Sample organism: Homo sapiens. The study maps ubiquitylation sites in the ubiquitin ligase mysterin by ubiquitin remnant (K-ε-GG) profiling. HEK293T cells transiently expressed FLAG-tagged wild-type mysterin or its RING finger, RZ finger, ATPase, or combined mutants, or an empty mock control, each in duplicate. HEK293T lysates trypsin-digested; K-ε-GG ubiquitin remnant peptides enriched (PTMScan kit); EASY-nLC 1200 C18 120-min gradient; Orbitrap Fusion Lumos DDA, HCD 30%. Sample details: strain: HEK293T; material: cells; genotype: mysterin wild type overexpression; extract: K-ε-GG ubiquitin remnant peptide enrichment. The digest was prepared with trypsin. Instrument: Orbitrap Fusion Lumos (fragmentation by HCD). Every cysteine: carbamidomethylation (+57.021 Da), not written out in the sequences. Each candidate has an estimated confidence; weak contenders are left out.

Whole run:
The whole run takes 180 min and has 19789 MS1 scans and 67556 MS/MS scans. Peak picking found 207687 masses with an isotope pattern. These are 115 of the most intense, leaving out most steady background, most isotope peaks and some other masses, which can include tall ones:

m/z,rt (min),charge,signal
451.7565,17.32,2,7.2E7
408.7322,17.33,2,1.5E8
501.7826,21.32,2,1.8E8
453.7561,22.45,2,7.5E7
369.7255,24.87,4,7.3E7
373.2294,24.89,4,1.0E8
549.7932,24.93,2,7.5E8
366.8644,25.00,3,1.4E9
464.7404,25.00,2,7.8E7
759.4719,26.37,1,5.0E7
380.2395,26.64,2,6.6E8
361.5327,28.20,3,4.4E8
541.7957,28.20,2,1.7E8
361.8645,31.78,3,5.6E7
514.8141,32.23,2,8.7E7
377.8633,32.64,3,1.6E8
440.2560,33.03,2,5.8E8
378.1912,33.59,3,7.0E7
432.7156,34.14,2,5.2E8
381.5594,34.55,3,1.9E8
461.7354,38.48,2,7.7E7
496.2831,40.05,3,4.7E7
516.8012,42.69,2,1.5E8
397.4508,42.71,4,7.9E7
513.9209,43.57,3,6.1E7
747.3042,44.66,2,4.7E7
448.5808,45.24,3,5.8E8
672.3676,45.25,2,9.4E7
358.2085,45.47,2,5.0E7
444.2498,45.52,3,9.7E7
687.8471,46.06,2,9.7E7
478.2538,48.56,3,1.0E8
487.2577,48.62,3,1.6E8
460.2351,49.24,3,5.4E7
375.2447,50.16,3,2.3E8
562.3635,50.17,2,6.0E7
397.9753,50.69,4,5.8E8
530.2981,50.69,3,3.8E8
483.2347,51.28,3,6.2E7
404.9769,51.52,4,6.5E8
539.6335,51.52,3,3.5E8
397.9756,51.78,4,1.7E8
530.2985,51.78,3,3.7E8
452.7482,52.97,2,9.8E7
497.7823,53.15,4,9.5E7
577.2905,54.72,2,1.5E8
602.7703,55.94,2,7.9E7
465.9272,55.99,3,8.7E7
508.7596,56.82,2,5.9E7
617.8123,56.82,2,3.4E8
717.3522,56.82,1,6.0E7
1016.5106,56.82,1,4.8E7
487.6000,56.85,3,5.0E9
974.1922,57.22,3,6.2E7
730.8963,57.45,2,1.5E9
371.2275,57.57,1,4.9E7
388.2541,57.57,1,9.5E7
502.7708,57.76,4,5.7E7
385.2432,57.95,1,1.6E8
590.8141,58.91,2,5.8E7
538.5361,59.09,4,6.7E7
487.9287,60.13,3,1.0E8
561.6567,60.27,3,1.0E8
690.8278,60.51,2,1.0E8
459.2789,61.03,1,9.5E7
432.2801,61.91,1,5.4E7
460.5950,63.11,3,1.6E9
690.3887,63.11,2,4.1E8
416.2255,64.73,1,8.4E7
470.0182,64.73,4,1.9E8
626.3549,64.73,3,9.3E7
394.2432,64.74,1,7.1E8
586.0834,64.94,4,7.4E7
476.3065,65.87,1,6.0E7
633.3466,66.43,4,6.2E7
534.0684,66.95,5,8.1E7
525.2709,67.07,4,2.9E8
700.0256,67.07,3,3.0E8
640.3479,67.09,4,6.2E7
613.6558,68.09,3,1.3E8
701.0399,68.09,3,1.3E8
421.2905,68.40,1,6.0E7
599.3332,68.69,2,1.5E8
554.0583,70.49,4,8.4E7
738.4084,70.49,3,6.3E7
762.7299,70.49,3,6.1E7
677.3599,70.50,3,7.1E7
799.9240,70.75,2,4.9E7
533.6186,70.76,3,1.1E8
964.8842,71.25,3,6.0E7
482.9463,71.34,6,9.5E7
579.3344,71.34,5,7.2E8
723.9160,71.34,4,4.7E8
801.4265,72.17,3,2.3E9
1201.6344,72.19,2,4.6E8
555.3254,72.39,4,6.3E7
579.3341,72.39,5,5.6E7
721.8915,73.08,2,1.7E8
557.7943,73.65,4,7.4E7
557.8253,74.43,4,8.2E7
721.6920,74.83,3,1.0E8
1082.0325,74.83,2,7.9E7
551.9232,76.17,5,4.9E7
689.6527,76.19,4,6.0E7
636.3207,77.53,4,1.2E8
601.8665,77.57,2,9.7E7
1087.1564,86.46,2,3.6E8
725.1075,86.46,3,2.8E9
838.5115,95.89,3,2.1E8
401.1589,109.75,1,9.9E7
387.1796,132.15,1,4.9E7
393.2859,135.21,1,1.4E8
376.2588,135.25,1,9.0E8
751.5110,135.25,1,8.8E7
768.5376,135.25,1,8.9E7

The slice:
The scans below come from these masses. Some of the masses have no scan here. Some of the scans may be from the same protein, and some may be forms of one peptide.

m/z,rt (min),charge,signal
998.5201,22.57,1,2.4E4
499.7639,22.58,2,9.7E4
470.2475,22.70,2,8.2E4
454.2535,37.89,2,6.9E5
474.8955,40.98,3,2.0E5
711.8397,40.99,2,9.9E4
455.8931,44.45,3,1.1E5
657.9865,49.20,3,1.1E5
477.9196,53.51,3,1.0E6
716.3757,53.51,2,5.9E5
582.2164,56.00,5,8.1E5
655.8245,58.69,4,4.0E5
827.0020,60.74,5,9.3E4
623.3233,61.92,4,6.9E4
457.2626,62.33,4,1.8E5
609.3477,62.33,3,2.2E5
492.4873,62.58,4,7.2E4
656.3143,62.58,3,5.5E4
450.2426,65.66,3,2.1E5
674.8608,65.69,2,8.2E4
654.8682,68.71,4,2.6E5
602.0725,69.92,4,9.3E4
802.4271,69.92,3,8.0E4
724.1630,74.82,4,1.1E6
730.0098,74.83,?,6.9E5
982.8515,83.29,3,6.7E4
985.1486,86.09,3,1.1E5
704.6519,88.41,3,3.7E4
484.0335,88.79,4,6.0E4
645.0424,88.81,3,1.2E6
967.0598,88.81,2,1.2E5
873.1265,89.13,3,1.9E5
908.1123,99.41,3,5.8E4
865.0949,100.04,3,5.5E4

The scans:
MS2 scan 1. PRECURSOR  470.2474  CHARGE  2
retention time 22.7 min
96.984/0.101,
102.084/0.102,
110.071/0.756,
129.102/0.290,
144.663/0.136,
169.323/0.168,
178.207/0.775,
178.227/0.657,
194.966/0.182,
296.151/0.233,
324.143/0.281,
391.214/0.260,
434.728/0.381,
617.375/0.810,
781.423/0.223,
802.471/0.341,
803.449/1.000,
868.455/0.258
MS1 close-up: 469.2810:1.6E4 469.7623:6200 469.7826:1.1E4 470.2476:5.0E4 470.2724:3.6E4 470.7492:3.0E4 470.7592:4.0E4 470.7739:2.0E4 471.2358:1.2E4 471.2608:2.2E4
Top hit: unidentified

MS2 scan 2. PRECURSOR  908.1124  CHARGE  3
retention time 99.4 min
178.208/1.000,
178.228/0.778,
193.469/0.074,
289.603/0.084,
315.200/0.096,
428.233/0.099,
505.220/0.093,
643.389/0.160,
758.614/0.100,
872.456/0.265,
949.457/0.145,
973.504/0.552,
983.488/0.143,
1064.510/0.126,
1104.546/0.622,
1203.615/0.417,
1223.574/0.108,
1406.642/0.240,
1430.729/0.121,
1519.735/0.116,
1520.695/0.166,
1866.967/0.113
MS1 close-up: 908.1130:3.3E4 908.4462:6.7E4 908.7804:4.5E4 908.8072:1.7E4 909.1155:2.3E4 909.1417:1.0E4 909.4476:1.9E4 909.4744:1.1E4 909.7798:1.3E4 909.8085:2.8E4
Top hit: SMMK[GG]MLLDPMGGIVMTNDGNAILR
Reliability: very likely, 90%
Protein: T-complex protein 1 subunit gamma (CCT3, P49368)
Assigned peaks: y6 = 643.389; y8 = 872.456; b7 = 949.457; y9 = 973.504; b8 = 1064.510; y10 = 1104.546; y11 = 1203.615; b12 = 1406.642; y14 = 1430.729; b13 = 1519.735

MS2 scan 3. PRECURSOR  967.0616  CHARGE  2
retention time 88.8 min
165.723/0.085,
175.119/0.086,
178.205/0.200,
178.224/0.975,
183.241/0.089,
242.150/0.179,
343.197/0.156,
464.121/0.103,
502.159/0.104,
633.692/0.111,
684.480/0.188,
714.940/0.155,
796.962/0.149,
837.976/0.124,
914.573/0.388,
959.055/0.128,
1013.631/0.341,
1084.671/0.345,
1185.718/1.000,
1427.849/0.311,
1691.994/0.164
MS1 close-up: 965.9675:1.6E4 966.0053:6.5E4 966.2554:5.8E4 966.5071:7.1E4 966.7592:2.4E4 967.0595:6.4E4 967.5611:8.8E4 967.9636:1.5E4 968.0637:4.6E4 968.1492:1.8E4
Top hit: LQTYK[GG]TAVETAVLLLR
Reliability: near certain, 99%
Protein: T-complex protein 1 subunit gamma (CCT3, P49368)
Assigned peaks: y1 = 175.119; b2 = 242.150; b3 = 343.197; y6 = 684.480; y14-NH3^2 = 837.976; y8 = 914.573; y9 = 1013.631; y10 = 1084.671; y11 = 1185.718; y12 = 1427.849; y14 = 1691.994

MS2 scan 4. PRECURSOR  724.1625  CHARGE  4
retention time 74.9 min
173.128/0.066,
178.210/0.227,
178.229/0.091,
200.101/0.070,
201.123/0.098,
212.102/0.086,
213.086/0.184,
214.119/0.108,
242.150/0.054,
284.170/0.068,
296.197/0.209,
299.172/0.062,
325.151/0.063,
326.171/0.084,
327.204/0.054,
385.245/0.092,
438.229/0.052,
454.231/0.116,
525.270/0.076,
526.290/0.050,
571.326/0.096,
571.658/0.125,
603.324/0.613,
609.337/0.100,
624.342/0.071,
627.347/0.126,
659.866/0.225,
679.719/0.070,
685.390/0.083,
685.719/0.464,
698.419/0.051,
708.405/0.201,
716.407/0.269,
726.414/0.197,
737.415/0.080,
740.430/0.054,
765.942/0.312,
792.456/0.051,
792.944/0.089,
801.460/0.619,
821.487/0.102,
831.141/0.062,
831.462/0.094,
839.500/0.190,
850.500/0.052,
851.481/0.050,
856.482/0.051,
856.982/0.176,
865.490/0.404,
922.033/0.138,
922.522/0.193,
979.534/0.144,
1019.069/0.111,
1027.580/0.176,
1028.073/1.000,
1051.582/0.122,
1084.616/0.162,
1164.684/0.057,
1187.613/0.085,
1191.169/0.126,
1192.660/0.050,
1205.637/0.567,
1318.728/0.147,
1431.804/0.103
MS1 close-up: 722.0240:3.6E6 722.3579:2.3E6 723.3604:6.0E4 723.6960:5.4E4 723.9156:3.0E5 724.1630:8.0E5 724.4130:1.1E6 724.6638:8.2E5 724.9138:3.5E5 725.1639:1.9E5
Top hit: none found

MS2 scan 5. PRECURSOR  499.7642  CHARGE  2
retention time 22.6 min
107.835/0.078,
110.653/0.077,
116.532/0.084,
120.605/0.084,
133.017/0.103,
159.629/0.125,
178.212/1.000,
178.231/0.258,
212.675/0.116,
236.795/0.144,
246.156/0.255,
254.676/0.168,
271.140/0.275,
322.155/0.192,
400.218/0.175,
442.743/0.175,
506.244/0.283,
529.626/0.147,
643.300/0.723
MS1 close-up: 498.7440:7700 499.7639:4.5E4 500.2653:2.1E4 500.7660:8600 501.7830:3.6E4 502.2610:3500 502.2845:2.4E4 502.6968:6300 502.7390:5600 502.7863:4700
Top hit: LK[GG]HMEAR
Reliability: very likely, 95%
Protein: Protein arginine N-methyltransferase 3 (PRMT3, O60678)
Assigned peaks: y2 = 246.156; y5^2 = 322.155; y4 = 506.244; y5 = 643.300

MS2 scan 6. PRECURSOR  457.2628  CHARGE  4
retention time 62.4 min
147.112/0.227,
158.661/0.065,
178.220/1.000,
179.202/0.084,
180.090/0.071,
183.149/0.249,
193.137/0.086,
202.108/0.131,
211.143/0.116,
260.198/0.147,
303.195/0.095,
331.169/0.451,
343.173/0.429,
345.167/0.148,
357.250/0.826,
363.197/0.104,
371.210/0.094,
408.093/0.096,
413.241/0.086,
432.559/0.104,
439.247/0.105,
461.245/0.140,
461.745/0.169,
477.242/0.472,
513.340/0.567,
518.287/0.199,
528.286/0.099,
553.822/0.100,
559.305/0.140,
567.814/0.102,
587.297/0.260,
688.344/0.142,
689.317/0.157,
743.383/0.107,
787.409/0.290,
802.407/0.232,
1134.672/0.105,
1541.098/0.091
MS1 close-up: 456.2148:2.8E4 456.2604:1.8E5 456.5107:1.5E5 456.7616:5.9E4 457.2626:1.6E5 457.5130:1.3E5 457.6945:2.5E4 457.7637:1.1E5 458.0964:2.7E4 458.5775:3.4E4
Top hit: DRAPFTVK[GG]NAVGVPIK
Reliability: near certain, 99%
Protein: Intermembrane lipid transfer protein VPS13C (VPS13C, Q709C8)
Assigned peaks: y1 = 147.112; y2 = 260.198; b3 = 343.173; y3 = 357.250; y5 = 513.340; b5 = 587.297; b6 = 688.344; b7 = 787.409

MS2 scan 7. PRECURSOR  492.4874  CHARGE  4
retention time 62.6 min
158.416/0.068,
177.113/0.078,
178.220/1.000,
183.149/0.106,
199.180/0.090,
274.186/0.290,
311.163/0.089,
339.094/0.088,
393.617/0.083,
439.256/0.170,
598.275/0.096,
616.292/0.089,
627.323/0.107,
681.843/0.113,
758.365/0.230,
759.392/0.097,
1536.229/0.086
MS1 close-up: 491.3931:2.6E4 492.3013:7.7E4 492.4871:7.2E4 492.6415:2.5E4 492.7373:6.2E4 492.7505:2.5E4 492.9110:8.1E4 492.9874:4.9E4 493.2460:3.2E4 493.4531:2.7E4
Top hit: MK[GG]QFAQDFVMHTDVR
Reliability: very likely, 90%
Protein: Protein arginine N-methyltransferase 3 (PRMT3, O60678)
Assigned peaks: y2 = 274.186; b14^3 = 598.275; y5 = 627.323; y6 = 758.365

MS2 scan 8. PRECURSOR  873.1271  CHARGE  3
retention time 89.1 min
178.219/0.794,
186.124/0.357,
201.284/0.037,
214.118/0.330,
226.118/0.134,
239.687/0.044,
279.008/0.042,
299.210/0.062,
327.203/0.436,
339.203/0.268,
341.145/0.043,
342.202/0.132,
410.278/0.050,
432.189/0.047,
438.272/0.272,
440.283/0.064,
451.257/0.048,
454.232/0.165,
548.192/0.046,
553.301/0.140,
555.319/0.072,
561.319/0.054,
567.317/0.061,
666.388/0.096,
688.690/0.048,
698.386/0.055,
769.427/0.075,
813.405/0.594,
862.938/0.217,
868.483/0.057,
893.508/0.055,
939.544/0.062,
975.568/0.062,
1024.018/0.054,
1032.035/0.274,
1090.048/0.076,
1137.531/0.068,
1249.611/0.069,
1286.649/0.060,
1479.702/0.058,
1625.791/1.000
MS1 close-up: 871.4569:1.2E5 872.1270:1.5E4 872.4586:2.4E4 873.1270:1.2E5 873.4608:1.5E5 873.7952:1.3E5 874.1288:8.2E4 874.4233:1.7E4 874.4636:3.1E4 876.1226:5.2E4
Top hit: NVLLDPQLVPGGGASEMAVAHALTEK
Reliability: very likely, 90%
Protein: T-complex protein 1 subunit gamma (CCT3, P49368)
Assigned peaks: a2 = 186.124; b2 = 214.118; internal PQ = 226.118; a3 = 299.210; b3 = 327.203; internal PQL = 339.203; internal DPQ = 341.145; internal LLD = 342.202; internal PQLV = 438.272; b4 = 440.283; internal LDPQ = 454.232; b5 = 555.319; y5 = 561.319; y6 = 698.386; y7 = 769.427; y17^2 = 813.405; y18^2 = 862.938; y8 = 868.483; b8 = 893.508; y9 = 939.544; b9-NH3 = 975.568; y21^2 = 1032.035; y12 = 1286.649; y17 = 1625.791

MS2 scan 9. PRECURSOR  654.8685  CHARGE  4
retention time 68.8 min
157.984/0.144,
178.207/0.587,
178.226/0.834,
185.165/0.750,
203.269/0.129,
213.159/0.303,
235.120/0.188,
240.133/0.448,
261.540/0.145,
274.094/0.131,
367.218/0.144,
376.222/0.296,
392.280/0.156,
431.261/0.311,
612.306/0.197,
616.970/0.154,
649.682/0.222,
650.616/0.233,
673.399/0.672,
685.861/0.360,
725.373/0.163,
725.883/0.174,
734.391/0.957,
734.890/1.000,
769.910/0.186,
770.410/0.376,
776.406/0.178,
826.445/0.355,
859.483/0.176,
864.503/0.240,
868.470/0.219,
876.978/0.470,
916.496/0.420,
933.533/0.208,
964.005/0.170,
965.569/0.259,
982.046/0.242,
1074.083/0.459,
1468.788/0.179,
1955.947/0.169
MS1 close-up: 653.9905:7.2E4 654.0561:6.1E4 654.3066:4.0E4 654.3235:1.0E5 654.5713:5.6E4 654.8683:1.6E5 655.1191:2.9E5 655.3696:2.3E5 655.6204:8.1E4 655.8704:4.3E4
Top hit: LVEKPSPLTLAPHDFANIK[GG]ANVK
Reliability: likely, 65%
Could also be: LVEKPSPLTLAPHDFANIKANVK[GG] - long shot, 35%
Protein: Coatomer subunit beta (COPB1, P53618)
Assigned peaks for the first candidate: a2 = 185.165; b2 = 213.159; internal PH = 235.120; b7-H2O^2 = 367.218; b7^2 = 376.222; y4 = 431.261; precursor-NH3^4 = 650.616; y5 = 673.399; y11^2 = 685.861; y12-H2O^2 = 725.373; y12-NH3^2 = 725.883; y12^2 = 734.391; y12^2 isotope = 734.890; y13^2 = 769.910; y14^2 = 826.445; y15-NH3^2 = 868.470; y15^2 = 876.978; y16^2 = 933.533; b18-NH3^2 = 964.005; b9 = 965.569; y17^2 = 982.046; y19^2 = 1074.083

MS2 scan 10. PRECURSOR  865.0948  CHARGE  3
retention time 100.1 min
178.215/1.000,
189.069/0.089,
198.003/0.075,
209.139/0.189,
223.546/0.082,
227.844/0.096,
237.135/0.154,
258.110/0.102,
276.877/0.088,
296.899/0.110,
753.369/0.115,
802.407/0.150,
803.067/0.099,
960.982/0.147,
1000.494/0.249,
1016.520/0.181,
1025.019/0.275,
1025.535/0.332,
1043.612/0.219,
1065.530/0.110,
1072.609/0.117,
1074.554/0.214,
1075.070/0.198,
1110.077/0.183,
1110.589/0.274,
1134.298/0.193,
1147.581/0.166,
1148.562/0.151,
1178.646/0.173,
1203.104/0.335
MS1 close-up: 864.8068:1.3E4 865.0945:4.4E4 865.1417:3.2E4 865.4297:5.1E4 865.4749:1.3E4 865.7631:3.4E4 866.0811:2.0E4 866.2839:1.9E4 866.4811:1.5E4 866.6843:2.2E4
Top hit: GMGEAVQEFVDKEEKDAIEELVK
Reliability: toss-up, 60%
Could also be: anything else - toss-up, 40%
Protein: Double-strand break repair protein MRE11 (MRE11, P49959), if the peptide is right
Assigned peaks: b2 = 189.069; internal GEA = 258.110; y21^3 = 802.407; y16^2 = 960.982; y17^2 = 1025.019; y18^2 = 1074.554; y19^2 = 1110.077; y21^2 = 1203.104

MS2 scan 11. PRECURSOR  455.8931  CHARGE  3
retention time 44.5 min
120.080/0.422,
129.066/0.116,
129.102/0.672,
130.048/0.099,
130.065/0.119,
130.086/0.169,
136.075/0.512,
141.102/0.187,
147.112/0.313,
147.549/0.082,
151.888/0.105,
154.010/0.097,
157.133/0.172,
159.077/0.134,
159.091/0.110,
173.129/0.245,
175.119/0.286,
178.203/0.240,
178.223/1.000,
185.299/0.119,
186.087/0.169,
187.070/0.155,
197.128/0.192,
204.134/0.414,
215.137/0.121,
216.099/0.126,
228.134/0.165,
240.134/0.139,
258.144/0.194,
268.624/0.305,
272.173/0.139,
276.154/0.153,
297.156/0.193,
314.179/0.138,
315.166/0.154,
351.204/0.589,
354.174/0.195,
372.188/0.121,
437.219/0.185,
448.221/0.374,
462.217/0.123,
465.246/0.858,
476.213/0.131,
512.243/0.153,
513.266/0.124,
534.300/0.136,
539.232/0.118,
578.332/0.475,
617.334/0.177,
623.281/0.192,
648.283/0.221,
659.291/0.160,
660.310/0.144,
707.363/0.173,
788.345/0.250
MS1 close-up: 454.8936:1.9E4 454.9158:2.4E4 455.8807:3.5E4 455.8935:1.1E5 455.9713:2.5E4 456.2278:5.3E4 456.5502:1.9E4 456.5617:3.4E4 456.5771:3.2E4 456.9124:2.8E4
Top hit: EK[GG]TGEEINFGK
Reliability: near certain, 99%
Protein: Double-strand break repair protein MRE11 (MRE11, P49959)
Assigned peaks: imm. F = 120.080; y1-H2O = 129.102; y1-NH3 = 130.086; y1 = 147.112; y2 = 204.134; y3 = 351.204; b2-H2O = 354.174; b2 = 372.188; y4-NH3 = 448.221; y4 = 465.246; b4-H2O = 512.243; y5 = 578.332; b5 = 659.291; y6 = 707.363; b6 = 788.345

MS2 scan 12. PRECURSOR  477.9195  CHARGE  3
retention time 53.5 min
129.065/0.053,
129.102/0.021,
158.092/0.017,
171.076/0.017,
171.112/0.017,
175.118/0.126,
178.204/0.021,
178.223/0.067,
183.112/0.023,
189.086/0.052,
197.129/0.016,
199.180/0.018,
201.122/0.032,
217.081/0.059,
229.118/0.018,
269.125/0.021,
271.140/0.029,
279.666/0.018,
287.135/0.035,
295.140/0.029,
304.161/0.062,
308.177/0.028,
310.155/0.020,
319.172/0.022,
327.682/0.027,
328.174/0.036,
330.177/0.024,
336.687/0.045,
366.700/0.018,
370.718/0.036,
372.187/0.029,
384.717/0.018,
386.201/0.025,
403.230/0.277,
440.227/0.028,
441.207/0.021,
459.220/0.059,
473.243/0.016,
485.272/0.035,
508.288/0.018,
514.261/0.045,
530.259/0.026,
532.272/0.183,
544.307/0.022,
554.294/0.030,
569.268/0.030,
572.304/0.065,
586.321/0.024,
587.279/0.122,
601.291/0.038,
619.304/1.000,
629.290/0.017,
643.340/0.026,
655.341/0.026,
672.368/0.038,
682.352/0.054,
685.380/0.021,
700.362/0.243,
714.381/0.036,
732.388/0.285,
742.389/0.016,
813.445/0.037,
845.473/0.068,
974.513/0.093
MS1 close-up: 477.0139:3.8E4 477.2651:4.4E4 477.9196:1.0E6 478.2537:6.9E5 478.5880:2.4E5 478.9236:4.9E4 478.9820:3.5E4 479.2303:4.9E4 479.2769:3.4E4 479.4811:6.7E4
Top hit: GASK[GG]EILSEVER
Reliability: near certain, 99%
Protein: T-complex protein 1 subunit gamma (CCT3, P49368)
Assigned peaks: b2 = 129.065; y1-NH3 = 158.092; y1 = 175.118; internal LS-H2O = 183.112; internal SE-CO = 189.086; internal LS = 201.122; internal SE = 217.081; internal EV = 229.118; y2-NH3 = 287.135; y2 = 304.161; y5^2 = 310.155; internal SK[GG] = 330.177; y6^2 = 366.700; internal K[GG]E = 372.187; y3-NH3 = 386.201; y3 = 403.230; b4-H2O = 440.227; b4-NH3 = 441.207; internal SK[GG]E = 459.220; internal K[GG]EI = 485.272; y4-H2O = 514.261; internal ASK[GG]E = 530.259; y4 = 532.272; b5-H2O = 569.268; internal SK[GG]EI = 572.304; b5 = 587.279; y5-H2O = 601.291; y5 = 619.304; y10-H2O^2 = 643.340; a6 = 672.368; b6-H2O = 682.352; b6 = 700.362; y6-H2O = 714.381; y6 = 732.388; b7 = 813.445; y7 = 845.473; y8 = 974.513

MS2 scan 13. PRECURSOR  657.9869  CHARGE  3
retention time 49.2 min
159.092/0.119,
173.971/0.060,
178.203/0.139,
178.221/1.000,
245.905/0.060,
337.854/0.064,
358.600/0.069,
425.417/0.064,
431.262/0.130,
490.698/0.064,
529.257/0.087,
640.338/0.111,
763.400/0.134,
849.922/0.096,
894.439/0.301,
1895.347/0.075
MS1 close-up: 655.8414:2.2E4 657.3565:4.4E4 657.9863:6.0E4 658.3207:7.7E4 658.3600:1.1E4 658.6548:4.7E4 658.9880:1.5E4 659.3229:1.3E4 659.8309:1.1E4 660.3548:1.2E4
Top hit: WSSTSSSK[GG]IMSQSQVSK
Reliability: toss-up, 60%
Could also be: anything else - toss-up, 40%
Protein: Double-strand break repair protein MRE11 (MRE11, P49959), if the peptide is right
Assigned peaks: imm. W = 159.092; y7 = 763.400; y15^2 = 849.922; y8 = 894.439

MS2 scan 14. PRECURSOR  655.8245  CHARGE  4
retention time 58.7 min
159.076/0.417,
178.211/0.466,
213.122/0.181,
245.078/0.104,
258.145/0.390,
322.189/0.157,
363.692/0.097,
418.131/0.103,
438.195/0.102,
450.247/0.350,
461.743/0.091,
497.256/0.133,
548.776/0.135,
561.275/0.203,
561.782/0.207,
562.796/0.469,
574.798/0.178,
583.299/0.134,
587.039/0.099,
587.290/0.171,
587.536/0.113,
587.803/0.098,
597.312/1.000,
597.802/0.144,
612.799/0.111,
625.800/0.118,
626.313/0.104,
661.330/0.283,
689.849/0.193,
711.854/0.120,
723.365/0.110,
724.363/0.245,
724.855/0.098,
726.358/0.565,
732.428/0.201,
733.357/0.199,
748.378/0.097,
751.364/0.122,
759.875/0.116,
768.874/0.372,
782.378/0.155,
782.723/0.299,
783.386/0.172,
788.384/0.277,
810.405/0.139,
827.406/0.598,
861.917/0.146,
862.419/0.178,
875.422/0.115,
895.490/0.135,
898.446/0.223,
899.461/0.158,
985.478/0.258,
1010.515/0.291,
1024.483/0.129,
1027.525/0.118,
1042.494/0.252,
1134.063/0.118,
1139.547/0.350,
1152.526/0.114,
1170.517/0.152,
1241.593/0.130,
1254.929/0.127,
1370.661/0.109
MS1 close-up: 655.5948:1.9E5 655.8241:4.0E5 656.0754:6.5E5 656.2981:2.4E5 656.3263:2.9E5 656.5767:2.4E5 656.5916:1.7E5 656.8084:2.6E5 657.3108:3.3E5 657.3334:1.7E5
Top hit: no reliable match

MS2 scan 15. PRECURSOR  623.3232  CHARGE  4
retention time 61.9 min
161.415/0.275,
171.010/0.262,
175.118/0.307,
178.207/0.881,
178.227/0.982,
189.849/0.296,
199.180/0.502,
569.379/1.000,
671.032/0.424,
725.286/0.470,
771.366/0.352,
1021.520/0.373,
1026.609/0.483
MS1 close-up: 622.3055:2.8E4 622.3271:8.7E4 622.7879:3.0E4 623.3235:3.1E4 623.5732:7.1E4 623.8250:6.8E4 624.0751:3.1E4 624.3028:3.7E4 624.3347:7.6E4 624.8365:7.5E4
Top hit: SQHQEDPNNTSLLTNK[GG]PALLR
Reliability: toss-up, 60%
Could also be: anything else - toss-up, 40%
Protein: Nipped-B-like protein (NIPBL, Q6KC79), if the peptide is right
Assigned peaks: y1 = 175.118; y5 = 569.379; b6 = 725.286; y8 = 1026.609

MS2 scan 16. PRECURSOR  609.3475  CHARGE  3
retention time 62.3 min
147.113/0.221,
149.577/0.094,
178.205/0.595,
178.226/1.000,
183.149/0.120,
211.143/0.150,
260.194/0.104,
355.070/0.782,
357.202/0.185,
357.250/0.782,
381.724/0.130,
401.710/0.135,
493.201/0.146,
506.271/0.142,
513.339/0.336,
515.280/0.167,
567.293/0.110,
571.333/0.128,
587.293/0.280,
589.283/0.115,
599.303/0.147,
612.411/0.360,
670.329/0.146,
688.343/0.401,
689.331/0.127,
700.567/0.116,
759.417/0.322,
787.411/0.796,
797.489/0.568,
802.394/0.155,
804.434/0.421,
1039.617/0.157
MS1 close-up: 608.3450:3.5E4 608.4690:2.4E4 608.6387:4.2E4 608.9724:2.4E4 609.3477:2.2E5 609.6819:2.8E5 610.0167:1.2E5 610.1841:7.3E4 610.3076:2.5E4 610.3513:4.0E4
The same neutral mass as scan 6, in a different charge state and at about the same time. The peaks in common include that scan's b5, b6, b7, y1, y2, y3 and y5.
Top hit: DRAPFTVK[GG]NAVGVPIK
Reliability: near certain, 99%
Protein: Intermembrane lipid transfer protein VPS13C (VPS13C, Q709C8)
Assigned peaks: y1 = 147.113; internal PI-CO = 183.149; internal PI = 211.143; y2 = 260.194; y3 = 357.250; b8-H2O^2 = 506.271; y5 = 513.339; b8^2 = 515.280; b5 = 587.293; b10-NH3^2 = 599.303; y6 = 612.411; b6-H2O = 670.329; b6 = 688.343; a7 = 759.417; b7 = 787.411; y8 = 797.489; y9 = 1039.617

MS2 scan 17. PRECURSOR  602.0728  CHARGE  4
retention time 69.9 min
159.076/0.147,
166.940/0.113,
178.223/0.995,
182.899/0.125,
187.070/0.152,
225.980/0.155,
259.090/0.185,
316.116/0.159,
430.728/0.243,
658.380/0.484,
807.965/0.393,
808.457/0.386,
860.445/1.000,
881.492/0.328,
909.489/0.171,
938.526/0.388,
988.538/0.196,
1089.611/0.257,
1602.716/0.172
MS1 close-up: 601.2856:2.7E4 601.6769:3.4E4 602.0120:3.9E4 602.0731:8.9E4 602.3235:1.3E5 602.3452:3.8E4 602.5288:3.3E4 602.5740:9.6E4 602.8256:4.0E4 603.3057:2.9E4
Top hit: TGEEINFGK[GG]LITKPSEGTTLR
Reliability: very likely, 90%
Protein: Double-strand break repair protein MRE11 (MRE11, P49959)
Assigned peaks: b2 = 159.076; internal GE = 187.070; internal EE = 259.090; internal GEE = 316.116; y8^2 = 430.728; y12^2 = 658.380; y14^2 = 807.965; y8 = 860.445; y15^2 = 881.492; y16^2 = 938.526; y9 = 988.538; y10 = 1089.611

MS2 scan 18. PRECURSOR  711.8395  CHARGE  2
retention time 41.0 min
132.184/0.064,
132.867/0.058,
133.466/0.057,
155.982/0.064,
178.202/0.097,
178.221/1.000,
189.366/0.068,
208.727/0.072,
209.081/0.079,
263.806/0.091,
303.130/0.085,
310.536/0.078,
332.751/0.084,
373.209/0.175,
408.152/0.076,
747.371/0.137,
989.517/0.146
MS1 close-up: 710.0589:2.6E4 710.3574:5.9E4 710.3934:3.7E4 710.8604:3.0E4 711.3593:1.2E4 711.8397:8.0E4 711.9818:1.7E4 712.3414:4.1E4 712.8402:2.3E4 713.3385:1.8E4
Top hit: STNMK[GG]CLTPEK
Reliability: very likely, 90%
Protein: Coatomer subunit beta (COPB1, P53618)
Assigned peaks: b3 = 303.130; y3 = 373.209; y6 = 747.371; y7 = 989.517

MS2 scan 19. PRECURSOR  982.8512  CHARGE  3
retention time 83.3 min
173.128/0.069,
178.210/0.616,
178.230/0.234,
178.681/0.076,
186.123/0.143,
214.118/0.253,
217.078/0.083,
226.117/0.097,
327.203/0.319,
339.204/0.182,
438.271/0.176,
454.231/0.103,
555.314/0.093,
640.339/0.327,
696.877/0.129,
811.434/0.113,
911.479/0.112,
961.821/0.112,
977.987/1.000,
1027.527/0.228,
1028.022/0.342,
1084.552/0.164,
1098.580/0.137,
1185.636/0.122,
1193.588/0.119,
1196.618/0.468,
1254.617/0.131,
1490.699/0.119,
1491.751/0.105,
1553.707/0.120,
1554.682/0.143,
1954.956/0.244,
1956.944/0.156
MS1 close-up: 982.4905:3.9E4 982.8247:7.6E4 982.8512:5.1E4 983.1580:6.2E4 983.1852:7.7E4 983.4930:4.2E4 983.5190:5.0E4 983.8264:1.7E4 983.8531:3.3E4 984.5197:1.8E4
Against scan 8, the neutral mass is about 329.17 Da heavier. The peaks in common include that scan's b2, b3 and b5. Moved by the same mass, divided by the ion's charge: scan 8's y7 to 1098.580 (y9 here), y17 to 1954.956 (y19 here), y17^2 to 977.987 (y19^2 here), y18^2 to 1027.527 (y20^2 here), y21^2 to 1196.618 (y23^2 here).
Top hit: NVLLDPQLVPGGGASEMAVAHALTEK[GG]SK
Reliability: toss-up, 50%
Could also be: NVLLDPQLVPGGGASEMAVAHALTEKSK[GG] - long shot, 10%; anything else - toss-up, 40%
Protein: T-complex protein 1 subunit gamma (CCT3, P49368), if the peptide is right
Assigned peaks for the first candidate: a2 = 186.123; b2 = 214.118; internal PQ = 226.117; b3 = 327.203; internal PQL = 339.204; internal PQLV = 438.271; internal LDPQ = 454.231; b5 = 555.314; y19^2 = 977.987; y20^2 = 1027.527; y20^2 isotope = 1028.022; y9 = 1098.580; y23^2 = 1196.618; y19 = 1954.956

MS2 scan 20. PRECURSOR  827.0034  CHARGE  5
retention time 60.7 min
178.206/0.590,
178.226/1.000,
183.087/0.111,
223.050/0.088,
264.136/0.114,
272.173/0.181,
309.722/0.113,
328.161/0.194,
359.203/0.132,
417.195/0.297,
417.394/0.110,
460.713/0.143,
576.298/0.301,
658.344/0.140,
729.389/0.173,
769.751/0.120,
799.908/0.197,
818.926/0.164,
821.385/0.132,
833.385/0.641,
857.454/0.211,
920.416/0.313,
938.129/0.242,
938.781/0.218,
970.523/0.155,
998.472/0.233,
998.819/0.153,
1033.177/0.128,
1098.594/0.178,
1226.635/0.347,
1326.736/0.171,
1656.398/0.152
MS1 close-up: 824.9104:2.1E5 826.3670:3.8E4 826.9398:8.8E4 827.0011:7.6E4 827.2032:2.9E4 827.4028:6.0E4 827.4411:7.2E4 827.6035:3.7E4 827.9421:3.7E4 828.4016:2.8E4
Top hit: not identified

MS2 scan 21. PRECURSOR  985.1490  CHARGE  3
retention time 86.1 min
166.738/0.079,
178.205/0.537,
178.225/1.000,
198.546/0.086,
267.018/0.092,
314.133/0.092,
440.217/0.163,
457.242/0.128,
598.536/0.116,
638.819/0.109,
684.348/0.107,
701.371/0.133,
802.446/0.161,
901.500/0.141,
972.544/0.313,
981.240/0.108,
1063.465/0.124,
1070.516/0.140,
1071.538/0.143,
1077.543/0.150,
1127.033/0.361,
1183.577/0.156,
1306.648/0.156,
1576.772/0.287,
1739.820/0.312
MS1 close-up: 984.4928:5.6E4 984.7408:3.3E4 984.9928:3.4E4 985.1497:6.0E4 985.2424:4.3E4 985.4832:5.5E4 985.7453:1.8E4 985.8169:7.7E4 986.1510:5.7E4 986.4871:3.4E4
Top hit: QTNLMLPESTVYGDVDLSNK[GG]INEMK
Reliability: likely, 80%
Could also be: QTNLMLPESTVYGDVDLSNKINEMK[GG] - long shot, 5%
Protein: Roundabout homolog 1 (ROBO1, Q9Y6N7)
Assigned peaks for the first candidate: internal PES = 314.133; b4-NH3 = 440.217; b4 = 457.242; b6-NH3 = 684.348; b6 = 701.371; y8 = 1077.543; y19^2 = 1127.033; y20^2 = 1183.577; y13 = 1576.772; y14 = 1739.820

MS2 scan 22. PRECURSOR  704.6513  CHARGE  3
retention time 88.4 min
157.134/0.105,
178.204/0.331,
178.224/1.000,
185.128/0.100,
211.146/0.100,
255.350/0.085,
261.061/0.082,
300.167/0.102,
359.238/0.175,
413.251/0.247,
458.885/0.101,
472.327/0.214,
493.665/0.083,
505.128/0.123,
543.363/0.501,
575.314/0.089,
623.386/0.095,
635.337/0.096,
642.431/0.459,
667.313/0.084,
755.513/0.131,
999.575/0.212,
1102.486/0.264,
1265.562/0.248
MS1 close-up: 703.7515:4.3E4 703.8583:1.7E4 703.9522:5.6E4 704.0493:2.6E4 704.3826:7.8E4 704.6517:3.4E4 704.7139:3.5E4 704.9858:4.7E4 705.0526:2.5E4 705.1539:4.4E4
Top hit: IAFWDDVYGFKMSCMK[GG]
Reliability: long shot, 35%
Could also be: IAFWDDVYGFK[GG]MSCMK - long shot, 25%; anything else - toss-up, 40%
Protein: Protein arginine N-methyltransferase 3 (PRMT3, O60678), if the peptide is right
Assigned peaks for the first candidate: a2 = 157.134; b2 = 185.128; y8 = 1102.486; y9 = 1265.562

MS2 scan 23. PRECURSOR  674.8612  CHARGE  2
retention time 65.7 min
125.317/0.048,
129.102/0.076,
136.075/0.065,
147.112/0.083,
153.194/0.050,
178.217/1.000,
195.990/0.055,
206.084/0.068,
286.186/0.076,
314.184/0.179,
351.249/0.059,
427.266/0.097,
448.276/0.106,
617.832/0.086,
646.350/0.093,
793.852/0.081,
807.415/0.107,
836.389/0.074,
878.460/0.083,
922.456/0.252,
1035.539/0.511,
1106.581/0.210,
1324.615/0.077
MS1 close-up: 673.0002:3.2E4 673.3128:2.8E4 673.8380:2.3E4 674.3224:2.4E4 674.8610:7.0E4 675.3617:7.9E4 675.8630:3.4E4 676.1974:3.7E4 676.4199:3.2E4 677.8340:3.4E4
Top hit: K[GG]ALDDMISTLK
Reliability: near certain, 99%
Protein: T-complex protein 1 subunit gamma (CCT3, P49368)
Assigned peaks: y1-H2O = 129.102; y1 = 147.112; a2 = 286.186; b2 = 314.184; b3 = 427.266; y4 = 448.276; y8 = 922.456; y9 = 1035.539; y10 = 1106.581

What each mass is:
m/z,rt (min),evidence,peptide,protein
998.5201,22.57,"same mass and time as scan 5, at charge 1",LK[GG]HMEAR,PRMT3
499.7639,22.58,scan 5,LK[GG]HMEAR,PRMT3
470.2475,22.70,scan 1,no label,-
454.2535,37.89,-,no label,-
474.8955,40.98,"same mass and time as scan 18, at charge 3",STNMK[GG]CLTPEK,COPB1
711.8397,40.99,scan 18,STNMK[GG]CLTPEK,COPB1
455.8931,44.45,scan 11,EK[GG]TGEEINFGK,MRE11
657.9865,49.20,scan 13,WSSTSSSK[GG]IMSQSQVSK (uncertain),"MRE11, if the peptide is right"
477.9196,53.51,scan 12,GASK[GG]EILSEVER,CCT3
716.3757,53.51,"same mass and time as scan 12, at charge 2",GASK[GG]EILSEVER,CCT3
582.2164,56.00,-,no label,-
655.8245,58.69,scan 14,no label,-
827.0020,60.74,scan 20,no label,-
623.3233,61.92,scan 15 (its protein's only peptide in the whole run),SQHQEDPNNTSLLTNK[GG]PALLR (uncertain),"NIPBL, if the peptide is right (rests on one peptide)"
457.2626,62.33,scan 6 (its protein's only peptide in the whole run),DRAPFTVK[GG]NAVGVPIK,VPS13C (rests on one peptide)
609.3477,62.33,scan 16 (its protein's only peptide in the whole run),DRAPFTVK[GG]NAVGVPIK,VPS13C (rests on one peptide)
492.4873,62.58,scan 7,MK[GG]QFAQDFVMHTDVR,PRMT3
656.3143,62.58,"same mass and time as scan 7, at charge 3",MK[GG]QFAQDFVMHTDVR,PRMT3
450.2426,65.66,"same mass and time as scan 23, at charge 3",K[GG]ALDDMISTLK,CCT3
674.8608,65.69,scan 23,K[GG]ALDDMISTLK,CCT3
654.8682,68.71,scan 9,LVEKPSPLTLAPHDFANIK[GG]ANVK (site uncertain),COPB1
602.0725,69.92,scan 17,TGEEINFGK[GG]LITKPSEGTTLR,MRE11
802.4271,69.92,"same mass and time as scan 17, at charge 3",TGEEINFGK[GG]LITKPSEGTTLR,MRE11
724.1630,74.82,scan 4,no label,-
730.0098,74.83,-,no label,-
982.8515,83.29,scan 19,NVLLDPQLVPGGGASEMAVAHALTEK[GG]SK (uncertain),"CCT3, if the peptide is right"
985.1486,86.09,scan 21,QTNLMLPESTVYGDVDLSNK[GG]INEMK (site uncertain),ROBO1
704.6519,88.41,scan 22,IAFWDDVYGFKMSCMK[GG] (only a guess),"PRMT3, if the peptide is right"
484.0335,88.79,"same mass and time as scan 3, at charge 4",LQTYK[GG]TAVETAVLLLR,CCT3
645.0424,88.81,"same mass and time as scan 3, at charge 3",LQTYK[GG]TAVETAVLLLR,CCT3
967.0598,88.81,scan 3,LQTYK[GG]TAVETAVLLLR,CCT3
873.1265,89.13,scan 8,NVLLDPQLVPGGGASEMAVAHALTEK,CCT3
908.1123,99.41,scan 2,SMMK[GG]MLLDPMGGIVMTNDGNAILR,CCT3
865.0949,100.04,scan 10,GMGEAVQEFVDKEEKDAIEELVK (uncertain),"MRE11, if the peptide is right"

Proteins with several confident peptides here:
- Scans 2, 3, 8, 12 and 23: 5 peptides of T-complex protein 1 subunit gamma (CCT3, P49368). These scans cover residues 45-68, 128-138, 378-389, 400-425 and 503-518 of its 545 residues. Scan 19 may belong here too.
- Scans 5 and 7: 2 peptides of Protein arginine N-methyltransferase 3 (PRMT3, O60678). These scans cover residues 162-168 and 186-200 of its 531 residues. Scan 22 may belong here too.
- Scans 9 and 18: 2 peptides of Coatomer subunit beta (COPB1, P53618). These scans cover residues 768-790 and 872-882 of its 953 residues.
- Scans 11 and 17: 2 peptides of Double-strand break repair protein MRE11 (MRE11, P49959). These scans cover residues 406-428 of its 708 residues. Scans 10 and 13 may belong here too.